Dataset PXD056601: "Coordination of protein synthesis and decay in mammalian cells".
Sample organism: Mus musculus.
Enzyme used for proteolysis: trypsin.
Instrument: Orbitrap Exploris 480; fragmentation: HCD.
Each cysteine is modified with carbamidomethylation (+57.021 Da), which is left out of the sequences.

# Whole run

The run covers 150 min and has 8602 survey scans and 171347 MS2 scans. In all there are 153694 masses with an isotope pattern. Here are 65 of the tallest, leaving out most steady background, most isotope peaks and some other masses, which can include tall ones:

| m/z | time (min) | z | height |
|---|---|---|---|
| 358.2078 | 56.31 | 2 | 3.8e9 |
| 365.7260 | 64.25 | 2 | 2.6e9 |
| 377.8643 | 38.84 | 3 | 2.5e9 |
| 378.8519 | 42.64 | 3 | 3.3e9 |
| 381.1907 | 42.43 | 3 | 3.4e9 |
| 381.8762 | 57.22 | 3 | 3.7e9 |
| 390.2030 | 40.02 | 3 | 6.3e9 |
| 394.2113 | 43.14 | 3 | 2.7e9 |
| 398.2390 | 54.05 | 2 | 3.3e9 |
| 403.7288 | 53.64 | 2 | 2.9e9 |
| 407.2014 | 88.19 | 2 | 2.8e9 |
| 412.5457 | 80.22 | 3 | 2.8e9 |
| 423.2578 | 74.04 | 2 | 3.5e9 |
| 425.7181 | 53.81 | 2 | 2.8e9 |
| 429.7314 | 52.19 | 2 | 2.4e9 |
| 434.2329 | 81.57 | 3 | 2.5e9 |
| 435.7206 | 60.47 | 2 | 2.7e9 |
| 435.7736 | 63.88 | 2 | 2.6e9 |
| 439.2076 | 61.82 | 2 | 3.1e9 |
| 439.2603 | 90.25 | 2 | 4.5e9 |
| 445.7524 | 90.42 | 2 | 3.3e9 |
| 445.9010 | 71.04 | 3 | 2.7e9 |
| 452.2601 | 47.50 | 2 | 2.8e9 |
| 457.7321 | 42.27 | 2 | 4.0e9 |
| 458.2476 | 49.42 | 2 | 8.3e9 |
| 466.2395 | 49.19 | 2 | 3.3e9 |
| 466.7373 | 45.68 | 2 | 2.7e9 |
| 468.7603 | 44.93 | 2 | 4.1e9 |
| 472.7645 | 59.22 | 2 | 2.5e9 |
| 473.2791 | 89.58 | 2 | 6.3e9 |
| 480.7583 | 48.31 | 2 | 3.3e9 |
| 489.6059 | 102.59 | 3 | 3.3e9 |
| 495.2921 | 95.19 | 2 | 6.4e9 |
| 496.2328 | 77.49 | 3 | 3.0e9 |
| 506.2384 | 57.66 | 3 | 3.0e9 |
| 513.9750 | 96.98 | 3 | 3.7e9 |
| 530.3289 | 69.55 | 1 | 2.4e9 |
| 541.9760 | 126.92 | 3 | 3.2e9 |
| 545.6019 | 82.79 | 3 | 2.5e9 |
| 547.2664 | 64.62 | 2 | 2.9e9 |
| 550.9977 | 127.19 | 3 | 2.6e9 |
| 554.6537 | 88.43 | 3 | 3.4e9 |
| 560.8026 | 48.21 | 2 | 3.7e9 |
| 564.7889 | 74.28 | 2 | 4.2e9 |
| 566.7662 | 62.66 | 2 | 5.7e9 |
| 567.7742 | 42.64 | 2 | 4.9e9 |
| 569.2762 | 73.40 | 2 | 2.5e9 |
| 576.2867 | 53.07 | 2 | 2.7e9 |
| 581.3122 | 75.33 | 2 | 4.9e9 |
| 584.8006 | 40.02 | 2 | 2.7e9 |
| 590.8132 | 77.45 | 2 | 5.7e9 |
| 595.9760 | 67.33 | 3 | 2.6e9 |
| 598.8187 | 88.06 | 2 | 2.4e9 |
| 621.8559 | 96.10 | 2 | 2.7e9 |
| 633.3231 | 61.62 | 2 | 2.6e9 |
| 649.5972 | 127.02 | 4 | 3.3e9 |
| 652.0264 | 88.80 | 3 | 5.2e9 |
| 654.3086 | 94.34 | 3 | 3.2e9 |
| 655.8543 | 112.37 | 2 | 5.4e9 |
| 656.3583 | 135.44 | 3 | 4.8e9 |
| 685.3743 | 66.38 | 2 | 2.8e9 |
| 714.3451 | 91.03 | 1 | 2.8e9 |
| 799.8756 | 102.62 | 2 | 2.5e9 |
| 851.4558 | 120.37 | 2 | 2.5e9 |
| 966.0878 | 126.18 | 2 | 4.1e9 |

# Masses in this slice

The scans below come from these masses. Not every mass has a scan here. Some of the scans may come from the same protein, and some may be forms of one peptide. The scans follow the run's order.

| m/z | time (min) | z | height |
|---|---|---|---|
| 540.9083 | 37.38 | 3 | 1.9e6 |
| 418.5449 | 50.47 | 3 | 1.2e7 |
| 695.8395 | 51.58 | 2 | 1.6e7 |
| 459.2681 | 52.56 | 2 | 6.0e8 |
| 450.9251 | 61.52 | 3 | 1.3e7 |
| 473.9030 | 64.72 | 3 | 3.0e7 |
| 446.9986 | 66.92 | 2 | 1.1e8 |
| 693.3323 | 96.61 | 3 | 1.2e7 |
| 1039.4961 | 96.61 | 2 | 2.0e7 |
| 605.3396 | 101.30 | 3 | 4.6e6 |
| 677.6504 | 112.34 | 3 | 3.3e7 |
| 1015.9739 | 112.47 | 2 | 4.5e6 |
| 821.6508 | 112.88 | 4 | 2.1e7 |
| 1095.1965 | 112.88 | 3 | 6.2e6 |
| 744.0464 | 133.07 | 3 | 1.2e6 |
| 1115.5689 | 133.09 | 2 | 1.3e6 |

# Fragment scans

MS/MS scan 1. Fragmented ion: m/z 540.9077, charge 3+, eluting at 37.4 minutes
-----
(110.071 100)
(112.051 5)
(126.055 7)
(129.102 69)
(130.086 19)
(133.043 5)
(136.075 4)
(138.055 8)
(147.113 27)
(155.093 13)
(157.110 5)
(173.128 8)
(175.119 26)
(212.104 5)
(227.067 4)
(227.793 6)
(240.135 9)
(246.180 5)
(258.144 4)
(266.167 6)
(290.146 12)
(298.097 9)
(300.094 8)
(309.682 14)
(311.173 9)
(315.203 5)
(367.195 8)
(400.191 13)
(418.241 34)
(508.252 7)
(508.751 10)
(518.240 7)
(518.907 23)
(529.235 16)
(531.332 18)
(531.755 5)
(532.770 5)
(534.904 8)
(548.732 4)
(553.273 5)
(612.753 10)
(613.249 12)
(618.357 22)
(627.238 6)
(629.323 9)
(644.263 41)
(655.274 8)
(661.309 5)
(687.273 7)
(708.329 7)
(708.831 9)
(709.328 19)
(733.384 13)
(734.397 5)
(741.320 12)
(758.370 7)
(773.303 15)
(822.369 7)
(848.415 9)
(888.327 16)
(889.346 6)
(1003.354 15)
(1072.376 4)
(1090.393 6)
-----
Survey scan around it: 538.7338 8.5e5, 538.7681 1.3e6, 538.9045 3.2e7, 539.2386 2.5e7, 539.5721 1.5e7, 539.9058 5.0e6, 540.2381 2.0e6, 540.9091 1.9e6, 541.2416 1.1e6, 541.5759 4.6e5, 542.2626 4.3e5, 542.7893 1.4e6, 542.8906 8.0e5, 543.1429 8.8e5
Peaks accounted for: 157.110: y1-H2O; 175.119: y1; 266.167: y4²⁺; 290.146: y2; 309.682: y5²⁺; 367.195: y6²⁺; 400.191: b3; 418.241: y3; 529.235: b4; 534.904: precursor-H2O³⁺; 618.357: y5; 627.238: b5-NH3; 644.263: b5; 733.384: y6; 773.303: b6; 848.415: y7; 888.327: b7; 1003.354: b8; 1072.376: b9-H2O; 1090.393: b9
Potential peptides:
1. RQDEDEDDSLKDR (0.99)

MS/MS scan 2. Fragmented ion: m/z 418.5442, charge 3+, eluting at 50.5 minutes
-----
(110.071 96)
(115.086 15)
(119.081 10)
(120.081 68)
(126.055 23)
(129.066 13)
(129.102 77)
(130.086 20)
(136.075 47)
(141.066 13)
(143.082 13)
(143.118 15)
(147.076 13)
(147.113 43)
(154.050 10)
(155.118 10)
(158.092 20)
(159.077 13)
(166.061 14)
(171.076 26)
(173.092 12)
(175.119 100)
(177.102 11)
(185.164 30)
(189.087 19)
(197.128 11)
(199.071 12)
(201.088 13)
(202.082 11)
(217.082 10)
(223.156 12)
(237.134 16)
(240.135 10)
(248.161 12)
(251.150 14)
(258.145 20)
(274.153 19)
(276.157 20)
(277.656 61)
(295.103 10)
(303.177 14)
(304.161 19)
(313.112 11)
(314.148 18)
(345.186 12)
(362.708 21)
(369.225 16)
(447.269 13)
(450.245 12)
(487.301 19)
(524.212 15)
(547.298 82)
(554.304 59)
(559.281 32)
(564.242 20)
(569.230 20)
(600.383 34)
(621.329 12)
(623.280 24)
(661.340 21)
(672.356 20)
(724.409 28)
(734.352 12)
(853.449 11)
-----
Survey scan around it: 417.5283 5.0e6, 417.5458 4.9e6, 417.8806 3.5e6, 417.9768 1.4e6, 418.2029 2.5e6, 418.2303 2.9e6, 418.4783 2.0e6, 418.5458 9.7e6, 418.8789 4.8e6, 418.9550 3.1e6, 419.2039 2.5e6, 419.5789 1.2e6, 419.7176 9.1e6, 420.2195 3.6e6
Peaks accounted for: 110.071: imm. H; 158.092: y1-NH3; 175.119: y1; 199.071: b2-NH3; 277.656: y4²⁺; 304.161: y2; 313.112: b3-NH3; 362.708: y6²⁺; 554.304: y4; 569.230: b6-H2O; 724.409: y6; 853.449: y7
Potential peptides:
1. QSNAEGIHLER (0.99)

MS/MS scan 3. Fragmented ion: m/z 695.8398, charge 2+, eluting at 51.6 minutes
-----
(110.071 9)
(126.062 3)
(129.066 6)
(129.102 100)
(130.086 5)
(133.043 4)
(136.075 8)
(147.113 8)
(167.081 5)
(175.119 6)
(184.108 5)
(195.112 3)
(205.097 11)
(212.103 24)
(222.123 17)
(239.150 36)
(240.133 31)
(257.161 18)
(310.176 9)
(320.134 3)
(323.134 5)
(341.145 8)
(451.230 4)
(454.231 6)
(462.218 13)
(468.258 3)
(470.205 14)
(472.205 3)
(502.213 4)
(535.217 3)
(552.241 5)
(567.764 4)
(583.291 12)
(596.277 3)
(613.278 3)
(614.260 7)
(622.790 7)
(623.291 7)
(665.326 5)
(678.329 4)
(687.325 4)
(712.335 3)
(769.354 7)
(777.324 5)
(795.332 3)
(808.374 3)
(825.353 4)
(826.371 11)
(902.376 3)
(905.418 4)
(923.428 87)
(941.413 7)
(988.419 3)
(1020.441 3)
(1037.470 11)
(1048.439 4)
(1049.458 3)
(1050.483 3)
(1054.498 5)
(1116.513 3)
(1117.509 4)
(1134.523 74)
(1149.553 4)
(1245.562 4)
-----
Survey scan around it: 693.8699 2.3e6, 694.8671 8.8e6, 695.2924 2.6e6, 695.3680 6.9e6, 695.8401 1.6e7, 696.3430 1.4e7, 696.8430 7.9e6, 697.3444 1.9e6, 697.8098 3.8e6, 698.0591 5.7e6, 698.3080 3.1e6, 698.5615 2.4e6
Peaks accounted for: 129.102: y1-H2O; 130.086: y1-NH3; 133.043: imm. C(cam); 136.075: imm. Y; 147.113: y1; 184.108: internal PN-CO; 212.103: internal PN; 239.150: b2-H2O; 240.133: b2-NH3; 257.161: b2; 310.176: y2; 341.145: internal PGGE; 451.230: b4-NH3; 454.231: internal PGGEL; 462.218: y8²⁺; 468.258: b4; 470.205: y3; 552.241: internal PNPGGE; 567.764: y10²⁺; 583.291: y4; 614.260: internal PGGELC; 622.790: b11²⁺; 623.291: b11²⁺ isotope; 687.325: precursor-NH3²⁺; 712.335: y5; 769.354: y6; 826.371: y7; 905.418: y8-H2O; 923.428: y8; 1020.441: y9-NH3; 1037.470: y9; 1116.513: y10-H2O; 1134.523: y10; 1245.562: y11-NH3
Potential peptides:
1. KQPNPGGELCYK (0.99)

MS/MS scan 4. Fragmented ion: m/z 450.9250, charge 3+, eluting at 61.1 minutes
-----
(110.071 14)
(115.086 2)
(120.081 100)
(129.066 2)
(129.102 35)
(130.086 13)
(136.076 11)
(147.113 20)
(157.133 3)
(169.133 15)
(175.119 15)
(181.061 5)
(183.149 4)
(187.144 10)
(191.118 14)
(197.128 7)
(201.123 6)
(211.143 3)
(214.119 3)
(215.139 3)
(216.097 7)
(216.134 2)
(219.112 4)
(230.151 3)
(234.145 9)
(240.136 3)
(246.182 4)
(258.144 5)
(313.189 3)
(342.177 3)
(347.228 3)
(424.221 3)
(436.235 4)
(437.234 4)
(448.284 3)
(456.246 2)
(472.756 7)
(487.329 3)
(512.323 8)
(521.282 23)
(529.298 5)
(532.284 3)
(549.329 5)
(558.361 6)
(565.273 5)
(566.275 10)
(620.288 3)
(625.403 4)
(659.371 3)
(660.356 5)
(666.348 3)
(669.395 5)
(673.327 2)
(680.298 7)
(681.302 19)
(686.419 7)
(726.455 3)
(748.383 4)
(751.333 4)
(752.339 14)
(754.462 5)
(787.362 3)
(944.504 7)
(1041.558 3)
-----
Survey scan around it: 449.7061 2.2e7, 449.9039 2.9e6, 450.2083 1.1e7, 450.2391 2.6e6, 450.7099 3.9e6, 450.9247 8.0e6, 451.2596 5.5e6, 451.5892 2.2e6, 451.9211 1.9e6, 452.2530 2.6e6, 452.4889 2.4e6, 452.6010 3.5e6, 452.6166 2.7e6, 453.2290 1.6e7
Peaks accounted for: 129.102: y1-H2O; 130.086: y1-NH3; 147.113: y1; 183.149: a2; 211.143: b2; 258.144: y2-NH3; 472.756: y8²⁺; 521.282: y9²⁺; 620.288: y5; 748.383: y6; 944.504: y8; 1041.558: y9
Potential peptides:
1. LPVPPVKEDTQK (0.99)

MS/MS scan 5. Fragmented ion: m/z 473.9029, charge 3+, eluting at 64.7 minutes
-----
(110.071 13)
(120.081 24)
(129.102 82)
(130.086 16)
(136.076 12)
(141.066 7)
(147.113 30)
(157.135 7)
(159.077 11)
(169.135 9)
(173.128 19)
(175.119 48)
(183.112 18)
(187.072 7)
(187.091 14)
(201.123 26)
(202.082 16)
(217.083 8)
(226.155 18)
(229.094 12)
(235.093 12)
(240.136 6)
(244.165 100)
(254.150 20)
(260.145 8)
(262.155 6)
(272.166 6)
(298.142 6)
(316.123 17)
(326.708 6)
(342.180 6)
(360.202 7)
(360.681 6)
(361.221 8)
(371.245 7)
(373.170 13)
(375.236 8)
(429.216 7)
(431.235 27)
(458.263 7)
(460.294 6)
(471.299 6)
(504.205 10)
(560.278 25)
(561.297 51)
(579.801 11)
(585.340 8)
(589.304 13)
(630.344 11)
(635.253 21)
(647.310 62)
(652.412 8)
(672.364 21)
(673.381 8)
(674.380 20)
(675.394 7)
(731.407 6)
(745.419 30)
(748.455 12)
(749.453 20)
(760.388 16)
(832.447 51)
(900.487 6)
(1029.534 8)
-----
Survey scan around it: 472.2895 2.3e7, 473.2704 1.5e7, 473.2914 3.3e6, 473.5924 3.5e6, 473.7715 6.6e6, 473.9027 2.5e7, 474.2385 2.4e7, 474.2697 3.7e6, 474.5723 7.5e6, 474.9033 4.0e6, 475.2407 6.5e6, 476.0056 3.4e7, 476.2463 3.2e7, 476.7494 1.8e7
Peaks accounted for: 129.102: y1-H2O; 130.086: y1-NH3; 147.113: y1; 187.091: b3-H2O²⁺; 226.155: y2-H2O; 235.093: a2; 244.165: y2; 342.180: internal NNI; 373.170: b3-H2O; 471.299: y4; 585.340: y5; 635.253: b5; 672.364: y6; 900.487: y8; 1029.534: y9
Potential peptides:
1. MMKEDISNNIPK (0.99)

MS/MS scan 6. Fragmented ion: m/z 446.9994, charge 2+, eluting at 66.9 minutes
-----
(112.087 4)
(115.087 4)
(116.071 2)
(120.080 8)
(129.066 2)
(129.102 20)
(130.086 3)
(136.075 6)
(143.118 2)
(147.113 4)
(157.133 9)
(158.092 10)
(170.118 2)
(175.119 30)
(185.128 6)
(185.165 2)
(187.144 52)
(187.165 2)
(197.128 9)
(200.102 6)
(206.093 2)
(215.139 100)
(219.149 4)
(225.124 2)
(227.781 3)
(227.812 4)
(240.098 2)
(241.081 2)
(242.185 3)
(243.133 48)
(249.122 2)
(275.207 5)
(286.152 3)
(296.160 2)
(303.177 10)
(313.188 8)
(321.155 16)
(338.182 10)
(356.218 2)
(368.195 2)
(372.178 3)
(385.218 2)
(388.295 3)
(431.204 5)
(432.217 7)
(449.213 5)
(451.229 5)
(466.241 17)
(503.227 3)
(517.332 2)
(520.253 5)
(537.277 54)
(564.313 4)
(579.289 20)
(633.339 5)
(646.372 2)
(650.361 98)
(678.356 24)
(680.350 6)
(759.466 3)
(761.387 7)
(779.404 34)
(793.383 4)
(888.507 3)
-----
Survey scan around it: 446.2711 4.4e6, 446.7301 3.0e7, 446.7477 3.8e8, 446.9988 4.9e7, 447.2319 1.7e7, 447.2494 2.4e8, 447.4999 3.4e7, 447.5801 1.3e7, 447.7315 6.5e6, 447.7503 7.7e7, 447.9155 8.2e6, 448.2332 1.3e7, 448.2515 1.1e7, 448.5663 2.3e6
Peaks accounted for: no assignments
Potential peptides: no reliable match

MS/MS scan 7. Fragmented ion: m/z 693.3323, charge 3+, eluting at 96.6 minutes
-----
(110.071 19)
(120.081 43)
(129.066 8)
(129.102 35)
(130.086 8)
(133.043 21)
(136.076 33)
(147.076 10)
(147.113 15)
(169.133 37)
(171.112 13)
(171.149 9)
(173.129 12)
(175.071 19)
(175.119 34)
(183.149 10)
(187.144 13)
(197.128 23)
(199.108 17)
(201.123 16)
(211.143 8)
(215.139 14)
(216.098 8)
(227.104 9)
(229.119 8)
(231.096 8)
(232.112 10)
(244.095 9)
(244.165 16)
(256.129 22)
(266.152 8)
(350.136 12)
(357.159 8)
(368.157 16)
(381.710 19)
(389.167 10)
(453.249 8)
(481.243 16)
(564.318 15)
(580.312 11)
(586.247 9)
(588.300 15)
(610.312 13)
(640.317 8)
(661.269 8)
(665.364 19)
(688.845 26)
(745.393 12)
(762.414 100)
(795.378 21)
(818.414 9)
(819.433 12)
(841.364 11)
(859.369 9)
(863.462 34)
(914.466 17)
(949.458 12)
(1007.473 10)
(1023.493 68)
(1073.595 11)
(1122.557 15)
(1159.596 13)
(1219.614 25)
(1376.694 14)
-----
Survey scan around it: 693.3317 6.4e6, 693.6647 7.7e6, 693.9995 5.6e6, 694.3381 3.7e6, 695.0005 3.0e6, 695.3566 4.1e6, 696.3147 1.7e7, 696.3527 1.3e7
Peaks accounted for: 120.081: imm. F; 133.043: imm. C(cam); 147.076: a2; 169.133: internal PV-CO; 171.112: internal PT-CO; 175.071: b2; 175.119: y1; 197.128: internal PV; 199.108: internal PT; 216.098: internal SQ; 256.129: b3-H2O; 357.159: internal PVC; 381.710: y6²⁺; 389.167: b4; 564.318: y4; 586.247: b6-H2O; 588.300: internal PTFLE; 610.312: y10²⁺; 665.364: y5; 745.393: y6-NH3; 762.414: y6; 841.364: b9-H2O; 863.462: y7; 1023.493: y8; 1122.557: y9; 1219.614: y10
Potential peptides:
1. SSVDSQGPTPVCTPTFLER (0.99)

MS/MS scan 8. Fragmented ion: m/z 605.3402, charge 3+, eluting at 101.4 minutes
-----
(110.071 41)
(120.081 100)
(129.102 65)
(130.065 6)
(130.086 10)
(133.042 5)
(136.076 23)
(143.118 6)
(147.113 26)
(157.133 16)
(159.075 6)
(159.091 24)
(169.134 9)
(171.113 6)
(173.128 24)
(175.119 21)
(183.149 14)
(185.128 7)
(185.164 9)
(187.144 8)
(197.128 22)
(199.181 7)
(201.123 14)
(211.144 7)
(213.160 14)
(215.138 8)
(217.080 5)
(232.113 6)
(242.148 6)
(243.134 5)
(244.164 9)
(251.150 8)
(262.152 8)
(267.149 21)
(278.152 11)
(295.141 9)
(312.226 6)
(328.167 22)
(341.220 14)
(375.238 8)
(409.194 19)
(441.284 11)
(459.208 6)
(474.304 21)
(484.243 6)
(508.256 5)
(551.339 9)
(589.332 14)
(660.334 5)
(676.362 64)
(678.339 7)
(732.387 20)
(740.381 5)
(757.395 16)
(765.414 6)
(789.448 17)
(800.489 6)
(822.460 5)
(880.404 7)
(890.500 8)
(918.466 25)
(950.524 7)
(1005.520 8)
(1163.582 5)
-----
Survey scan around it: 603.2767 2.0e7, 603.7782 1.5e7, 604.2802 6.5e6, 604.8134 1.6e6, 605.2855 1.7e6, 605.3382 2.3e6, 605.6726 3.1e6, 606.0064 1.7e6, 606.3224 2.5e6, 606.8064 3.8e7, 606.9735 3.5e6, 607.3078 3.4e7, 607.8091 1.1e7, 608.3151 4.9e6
Peaks accounted for: 157.133: a2; 175.119: y1; 185.128: b2; 262.152: y2; 375.238: y3; 441.284: b4; 474.304: y4; 484.243: internal PLSAD; 589.332: y5; 676.362: y6; 789.448: y7; 890.500: y8; 1005.520: y9; 1163.582: y11
Potential peptides:
1. ALKQPLSADTLSDVLSR (0.99)

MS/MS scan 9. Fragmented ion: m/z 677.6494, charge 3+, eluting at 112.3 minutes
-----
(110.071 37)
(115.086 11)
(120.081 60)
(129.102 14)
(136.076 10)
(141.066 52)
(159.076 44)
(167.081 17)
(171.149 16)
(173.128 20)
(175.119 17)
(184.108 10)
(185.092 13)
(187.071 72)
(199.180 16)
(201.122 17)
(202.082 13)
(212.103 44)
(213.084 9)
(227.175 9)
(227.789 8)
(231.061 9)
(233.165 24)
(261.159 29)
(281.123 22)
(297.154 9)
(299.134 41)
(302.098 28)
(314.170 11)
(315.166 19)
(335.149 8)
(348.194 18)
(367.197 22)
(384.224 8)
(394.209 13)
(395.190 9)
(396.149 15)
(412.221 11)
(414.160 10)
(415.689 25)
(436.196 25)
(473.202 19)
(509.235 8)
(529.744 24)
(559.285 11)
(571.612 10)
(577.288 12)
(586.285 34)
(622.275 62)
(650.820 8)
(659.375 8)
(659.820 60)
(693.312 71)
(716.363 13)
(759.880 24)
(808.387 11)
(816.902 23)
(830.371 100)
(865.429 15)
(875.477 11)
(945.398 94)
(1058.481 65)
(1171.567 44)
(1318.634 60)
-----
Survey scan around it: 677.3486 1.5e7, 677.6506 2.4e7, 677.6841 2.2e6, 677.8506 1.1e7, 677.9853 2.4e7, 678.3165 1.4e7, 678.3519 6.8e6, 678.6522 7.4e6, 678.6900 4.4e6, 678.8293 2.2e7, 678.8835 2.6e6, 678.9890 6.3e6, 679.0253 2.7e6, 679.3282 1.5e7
Peaks accounted for: 110.071: imm. H; 120.081: imm. F; 159.076: a2; 173.128: internal SI-CO; 175.119: y1; 184.108: internal PN-CO; 187.071: b2; 199.180: internal LI-CO; 201.122: internal SI; 202.082: internal NS; 212.103: internal PN; 227.175: internal LI; 231.061: internal DD; 233.165: internal IF-CO; 261.159: internal IF; 281.123: internal PNS-H2O; 297.154: internal NSI-H2O; 299.134: internal PNS; 302.098: b3; 315.166: internal NSI; 335.149: y2; 348.194: internal SIF; 412.221: internal PNSI; 414.160: internal DPNS; 415.689: y6²⁺; 436.196: y3; 473.202: y7²⁺; 529.744: y8²⁺; 559.285: internal PNSIF; 577.288: y14³⁺; 586.285: y9²⁺; 622.275: y4; 650.820: y10-H2O²⁺; 659.820: y10²⁺; 693.312: y5; 716.363: y11²⁺; 759.880: y12²⁺; 808.387: y13-NH3²⁺; 816.902: y13²⁺; 830.371: y6; 865.429: y14²⁺; 945.398: y7; 1058.481: y8; 1171.567: y9; 1318.634: y10
Potential peptides:
1. ADDPNSIFLIDHAWTCR (0.99)

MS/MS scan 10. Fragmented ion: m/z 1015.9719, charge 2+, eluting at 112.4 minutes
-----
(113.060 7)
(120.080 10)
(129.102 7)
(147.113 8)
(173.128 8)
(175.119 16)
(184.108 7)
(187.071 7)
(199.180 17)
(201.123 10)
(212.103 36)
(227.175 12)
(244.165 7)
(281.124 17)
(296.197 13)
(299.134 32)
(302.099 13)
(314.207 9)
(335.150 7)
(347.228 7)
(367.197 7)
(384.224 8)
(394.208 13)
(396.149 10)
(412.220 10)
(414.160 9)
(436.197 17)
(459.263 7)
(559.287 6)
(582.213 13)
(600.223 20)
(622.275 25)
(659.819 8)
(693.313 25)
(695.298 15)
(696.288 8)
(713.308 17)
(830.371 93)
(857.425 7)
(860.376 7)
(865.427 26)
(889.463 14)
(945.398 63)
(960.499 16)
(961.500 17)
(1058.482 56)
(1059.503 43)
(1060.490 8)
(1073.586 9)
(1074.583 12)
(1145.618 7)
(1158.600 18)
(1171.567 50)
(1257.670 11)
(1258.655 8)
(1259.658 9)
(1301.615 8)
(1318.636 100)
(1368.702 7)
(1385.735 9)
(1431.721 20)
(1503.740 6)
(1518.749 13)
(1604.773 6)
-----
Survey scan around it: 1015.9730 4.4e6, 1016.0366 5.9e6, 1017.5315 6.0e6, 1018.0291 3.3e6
The same neutral mass as scan 9, at another charge and at about the same time. Recurring here: that scan's y5, y6, y7, y8, y9, y10, y10²⁺ and y14²⁺.
Peaks accounted for: 120.080: imm. F; 173.128: internal SI-CO; 175.119: y1; 184.108: internal PN-CO; 187.071: b2; 201.123: internal SI; 212.103: internal PN; 281.124: internal PNS-H2O; 299.134: internal PNS; 302.099: b3; 335.150: y2; 412.220: internal PNSI; 414.160: internal DPNS; 436.197: y3; 559.287: internal PNSIF; 582.213: b6-H2O; 600.223: b6; 622.275: y4; 659.819: y10²⁺; 693.313: y5; 695.298: b7-H2O; 696.288: b7-NH3; 713.308: b7; 830.371: y6; 860.376: b8; 865.427: y14²⁺; 945.398: y7; 1058.482: y8; 1171.567: y9; 1301.615: y10-NH3; 1318.636: y10; 1431.721: y11; 1518.749: y12
Potential peptides:
1. ADDPNSIFLIDHAWTCR (0.99)
Likely co-fragmented peptide: LISLTDENALAGNEELTVK, 2+, precursor 1015.53. Ions: 147.113: y1; 227.175: b2; 314.207: b3; 347.228: y3; 889.463: y8; 960.499: y9; 1073.586: y10; 1258.655: y12

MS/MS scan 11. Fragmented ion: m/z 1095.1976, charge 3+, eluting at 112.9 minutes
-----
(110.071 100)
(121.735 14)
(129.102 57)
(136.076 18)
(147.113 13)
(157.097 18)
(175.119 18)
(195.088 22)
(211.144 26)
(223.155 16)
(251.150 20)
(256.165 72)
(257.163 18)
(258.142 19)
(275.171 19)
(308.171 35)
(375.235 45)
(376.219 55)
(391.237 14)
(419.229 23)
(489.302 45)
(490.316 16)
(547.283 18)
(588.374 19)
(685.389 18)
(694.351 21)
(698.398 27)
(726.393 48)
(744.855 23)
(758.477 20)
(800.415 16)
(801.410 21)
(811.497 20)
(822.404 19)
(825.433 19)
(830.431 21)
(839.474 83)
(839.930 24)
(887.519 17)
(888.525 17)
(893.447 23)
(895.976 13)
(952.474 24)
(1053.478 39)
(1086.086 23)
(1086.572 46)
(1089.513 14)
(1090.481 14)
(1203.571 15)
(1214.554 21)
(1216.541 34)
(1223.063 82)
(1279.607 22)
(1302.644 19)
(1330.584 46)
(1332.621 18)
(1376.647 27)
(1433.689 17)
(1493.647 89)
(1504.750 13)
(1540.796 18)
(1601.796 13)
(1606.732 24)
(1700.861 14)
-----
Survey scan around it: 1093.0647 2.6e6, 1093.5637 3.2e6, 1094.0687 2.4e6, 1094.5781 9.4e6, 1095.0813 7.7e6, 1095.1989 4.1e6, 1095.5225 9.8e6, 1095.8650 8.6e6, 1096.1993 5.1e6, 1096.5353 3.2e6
Peaks accounted for: 110.071: imm. H; 129.102: a2; 136.076: imm. Y; 157.097: b2; 175.119: y1; 195.088: internal GH; 211.144: internal LP; 223.155: internal HL-CO; 251.150: internal HL; 256.165: b3; 308.171: internal LGH; 375.235: y3; 419.229: b4; 547.283: y5; 694.351: y6; 698.398: a7; 726.393: b7; 822.404: y7; 830.431: b16-H2O²⁺; 839.474: b8; 893.447: y8; 895.976: b17²⁺; 1053.478: y9; 1214.554: y21-NH3²⁺; 1216.541: y10; 1223.063: y21²⁺; 1279.607: y22²⁺; 1330.584: y11; 1376.647: y24²⁺; 1493.647: y12; 1540.796: b15; 1606.732: y13
Potential peptides:
1. GVVYLGHLPSTLSESHIYNYCAQFGDISR (0.99)
Likely co-fragmented peptide: KLGGTIDDCELVEGLVLTQK, 2+, precursor 1094.58. Ions: 147.113: y1; 275.171: y2; 376.219: y3; 489.302: y4; 588.374: y5; 685.389: b7; 758.477: y7; 800.415: b8; 887.519: y8

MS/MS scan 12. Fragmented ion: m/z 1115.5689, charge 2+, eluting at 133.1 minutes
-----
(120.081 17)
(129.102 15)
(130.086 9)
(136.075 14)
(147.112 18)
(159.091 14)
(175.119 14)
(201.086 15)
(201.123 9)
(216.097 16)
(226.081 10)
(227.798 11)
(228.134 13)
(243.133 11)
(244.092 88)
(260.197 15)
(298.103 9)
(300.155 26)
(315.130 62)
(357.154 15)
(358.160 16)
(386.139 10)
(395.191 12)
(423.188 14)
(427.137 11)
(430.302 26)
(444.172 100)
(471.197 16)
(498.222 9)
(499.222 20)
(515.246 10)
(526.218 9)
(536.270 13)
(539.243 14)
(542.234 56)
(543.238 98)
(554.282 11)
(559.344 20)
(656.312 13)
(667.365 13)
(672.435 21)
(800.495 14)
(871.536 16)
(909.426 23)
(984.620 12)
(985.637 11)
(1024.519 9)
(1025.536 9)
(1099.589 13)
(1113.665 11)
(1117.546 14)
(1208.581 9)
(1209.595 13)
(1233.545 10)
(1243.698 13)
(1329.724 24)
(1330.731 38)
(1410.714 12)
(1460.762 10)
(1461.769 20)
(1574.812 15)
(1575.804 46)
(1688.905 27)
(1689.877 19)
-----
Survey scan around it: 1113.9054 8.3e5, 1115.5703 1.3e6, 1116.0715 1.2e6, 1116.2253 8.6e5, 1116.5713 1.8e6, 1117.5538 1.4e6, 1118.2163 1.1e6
Peaks accounted for: 129.102: y1-H2O; 130.086: y1-NH3; 147.112: y1; 201.086: internal EA; 216.097: a2; 226.081: b2-H2O; 228.134: internal IN; 243.133: internal EL; 244.092: b2; 260.197: y2; 298.103: b3-NH3; 300.155: internal AEV; 315.130: b3; 430.302: y4; 444.172: b4; 515.246: a5; 526.218: b5-NH3; 543.238: b5; 559.344: y5; 672.435: y6; 800.495: y7; 984.620: y9; 1329.724: y12; 1330.731: y12 isotope; 1460.762: y13; 1574.812: y14
Potential peptides:
1. NEAEVINMSEELAQLEGILK (0.99)

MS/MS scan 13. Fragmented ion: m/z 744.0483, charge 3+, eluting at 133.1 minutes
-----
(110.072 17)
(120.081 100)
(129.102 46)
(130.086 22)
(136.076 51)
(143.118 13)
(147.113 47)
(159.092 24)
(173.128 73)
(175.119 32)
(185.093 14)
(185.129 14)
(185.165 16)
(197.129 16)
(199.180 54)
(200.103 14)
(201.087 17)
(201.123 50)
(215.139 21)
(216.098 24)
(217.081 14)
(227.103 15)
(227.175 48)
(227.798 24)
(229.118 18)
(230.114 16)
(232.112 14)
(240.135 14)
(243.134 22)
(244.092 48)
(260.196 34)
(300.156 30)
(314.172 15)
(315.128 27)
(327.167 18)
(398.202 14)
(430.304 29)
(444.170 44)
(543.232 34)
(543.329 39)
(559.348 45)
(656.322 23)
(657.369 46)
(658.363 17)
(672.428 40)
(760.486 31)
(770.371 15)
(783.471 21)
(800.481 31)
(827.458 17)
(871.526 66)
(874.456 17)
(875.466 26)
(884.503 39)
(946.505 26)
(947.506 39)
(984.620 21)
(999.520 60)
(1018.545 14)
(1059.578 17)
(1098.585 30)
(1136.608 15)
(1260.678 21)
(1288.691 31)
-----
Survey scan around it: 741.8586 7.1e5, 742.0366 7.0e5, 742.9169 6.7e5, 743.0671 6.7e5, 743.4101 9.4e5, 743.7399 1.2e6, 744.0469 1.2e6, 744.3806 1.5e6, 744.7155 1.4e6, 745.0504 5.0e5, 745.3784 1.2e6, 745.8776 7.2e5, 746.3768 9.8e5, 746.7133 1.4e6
The same neutral mass as scan 12, in a different charge state and at about the same time. Shared peaks include scan 12's b5, y1, y2, y4, y5, y6, y7 and y9.
Peaks accounted for: 129.102: y1-H2O; 130.086: y1-NH3; 147.113: y1; 216.098: a2; 244.092: b2; 260.196: y2; 300.156: internal AEV; 314.172: internal ELA; 315.128: b3; 430.304: y4; 444.170: b4; 543.232: b5; 559.348: y5; 656.322: b6; 672.428: y6; 770.371: b7; 783.471: y7-NH3; 800.481: y7; 871.526: y8; 984.620: y9
Potential peptides:
1. NEAEVINMSEELAQLEGILK (0.99)

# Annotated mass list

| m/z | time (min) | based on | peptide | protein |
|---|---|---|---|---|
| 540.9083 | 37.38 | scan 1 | RQDEDEDDSLKDR | Fryl |
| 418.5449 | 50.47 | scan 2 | QSNAEGIHLER | Fryl |
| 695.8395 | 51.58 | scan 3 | KQPNPGGELCYK | Ttll12 |
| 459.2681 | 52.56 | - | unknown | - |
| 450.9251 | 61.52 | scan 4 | LPVPPVKEDTQK | Nifk |
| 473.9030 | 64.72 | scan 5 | MMKEDISNNIPK | Nifk |
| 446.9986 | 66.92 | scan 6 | unknown | - |
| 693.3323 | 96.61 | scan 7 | SSVDSQGPTPVCTPTFLER | Nifk |
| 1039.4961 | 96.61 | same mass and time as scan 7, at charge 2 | SSVDSQGPTPVCTPTFLER | Nifk |
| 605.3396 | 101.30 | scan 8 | ALKQPLSADTLSDVLSR | Fryl |
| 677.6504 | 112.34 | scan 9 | ADDPNSIFLIDHAWTCR | Ttll12 |
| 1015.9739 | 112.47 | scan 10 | ADDPNSIFLIDHAWTCR | Ttll12 |
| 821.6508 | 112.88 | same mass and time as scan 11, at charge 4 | GVVYLGHLPSTLSESHIYNYCAQFGDISR | Nifk |
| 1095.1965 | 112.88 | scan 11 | GVVYLGHLPSTLSESHIYNYCAQFGDISR | Nifk |
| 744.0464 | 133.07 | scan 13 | NEAEVINMSEELAQLEGILK | Fryl |
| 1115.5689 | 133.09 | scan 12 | NEAEVINMSEELAQLEGILK | Fryl |

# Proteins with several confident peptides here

- Scans 1, 2, 8, 12 and 13: 4 peptides of FRY like transcription coactivator (Fryl, F8VQ05). These scans cover residues 1330-1342, 1798-1808, 1836-1852 and 2855-2874 of its 3007 residues.
- Scans 3, 9 and 10: 2 peptides of Tubulin--tyrosine ligase-like protein 12 (Ttll12, Q3UDE2). These scans cover residues 84-95 and 106-122 of its 639 residues.
- Scans 4, 5, 7 and 11: 4 peptides of MKI67 FHA domain-interacting nucleolar phosphoprotein (Nifk, Q91VE6). These scans cover residues 47-75, 228-239, 249-267 and 287-298 of its 317 residues.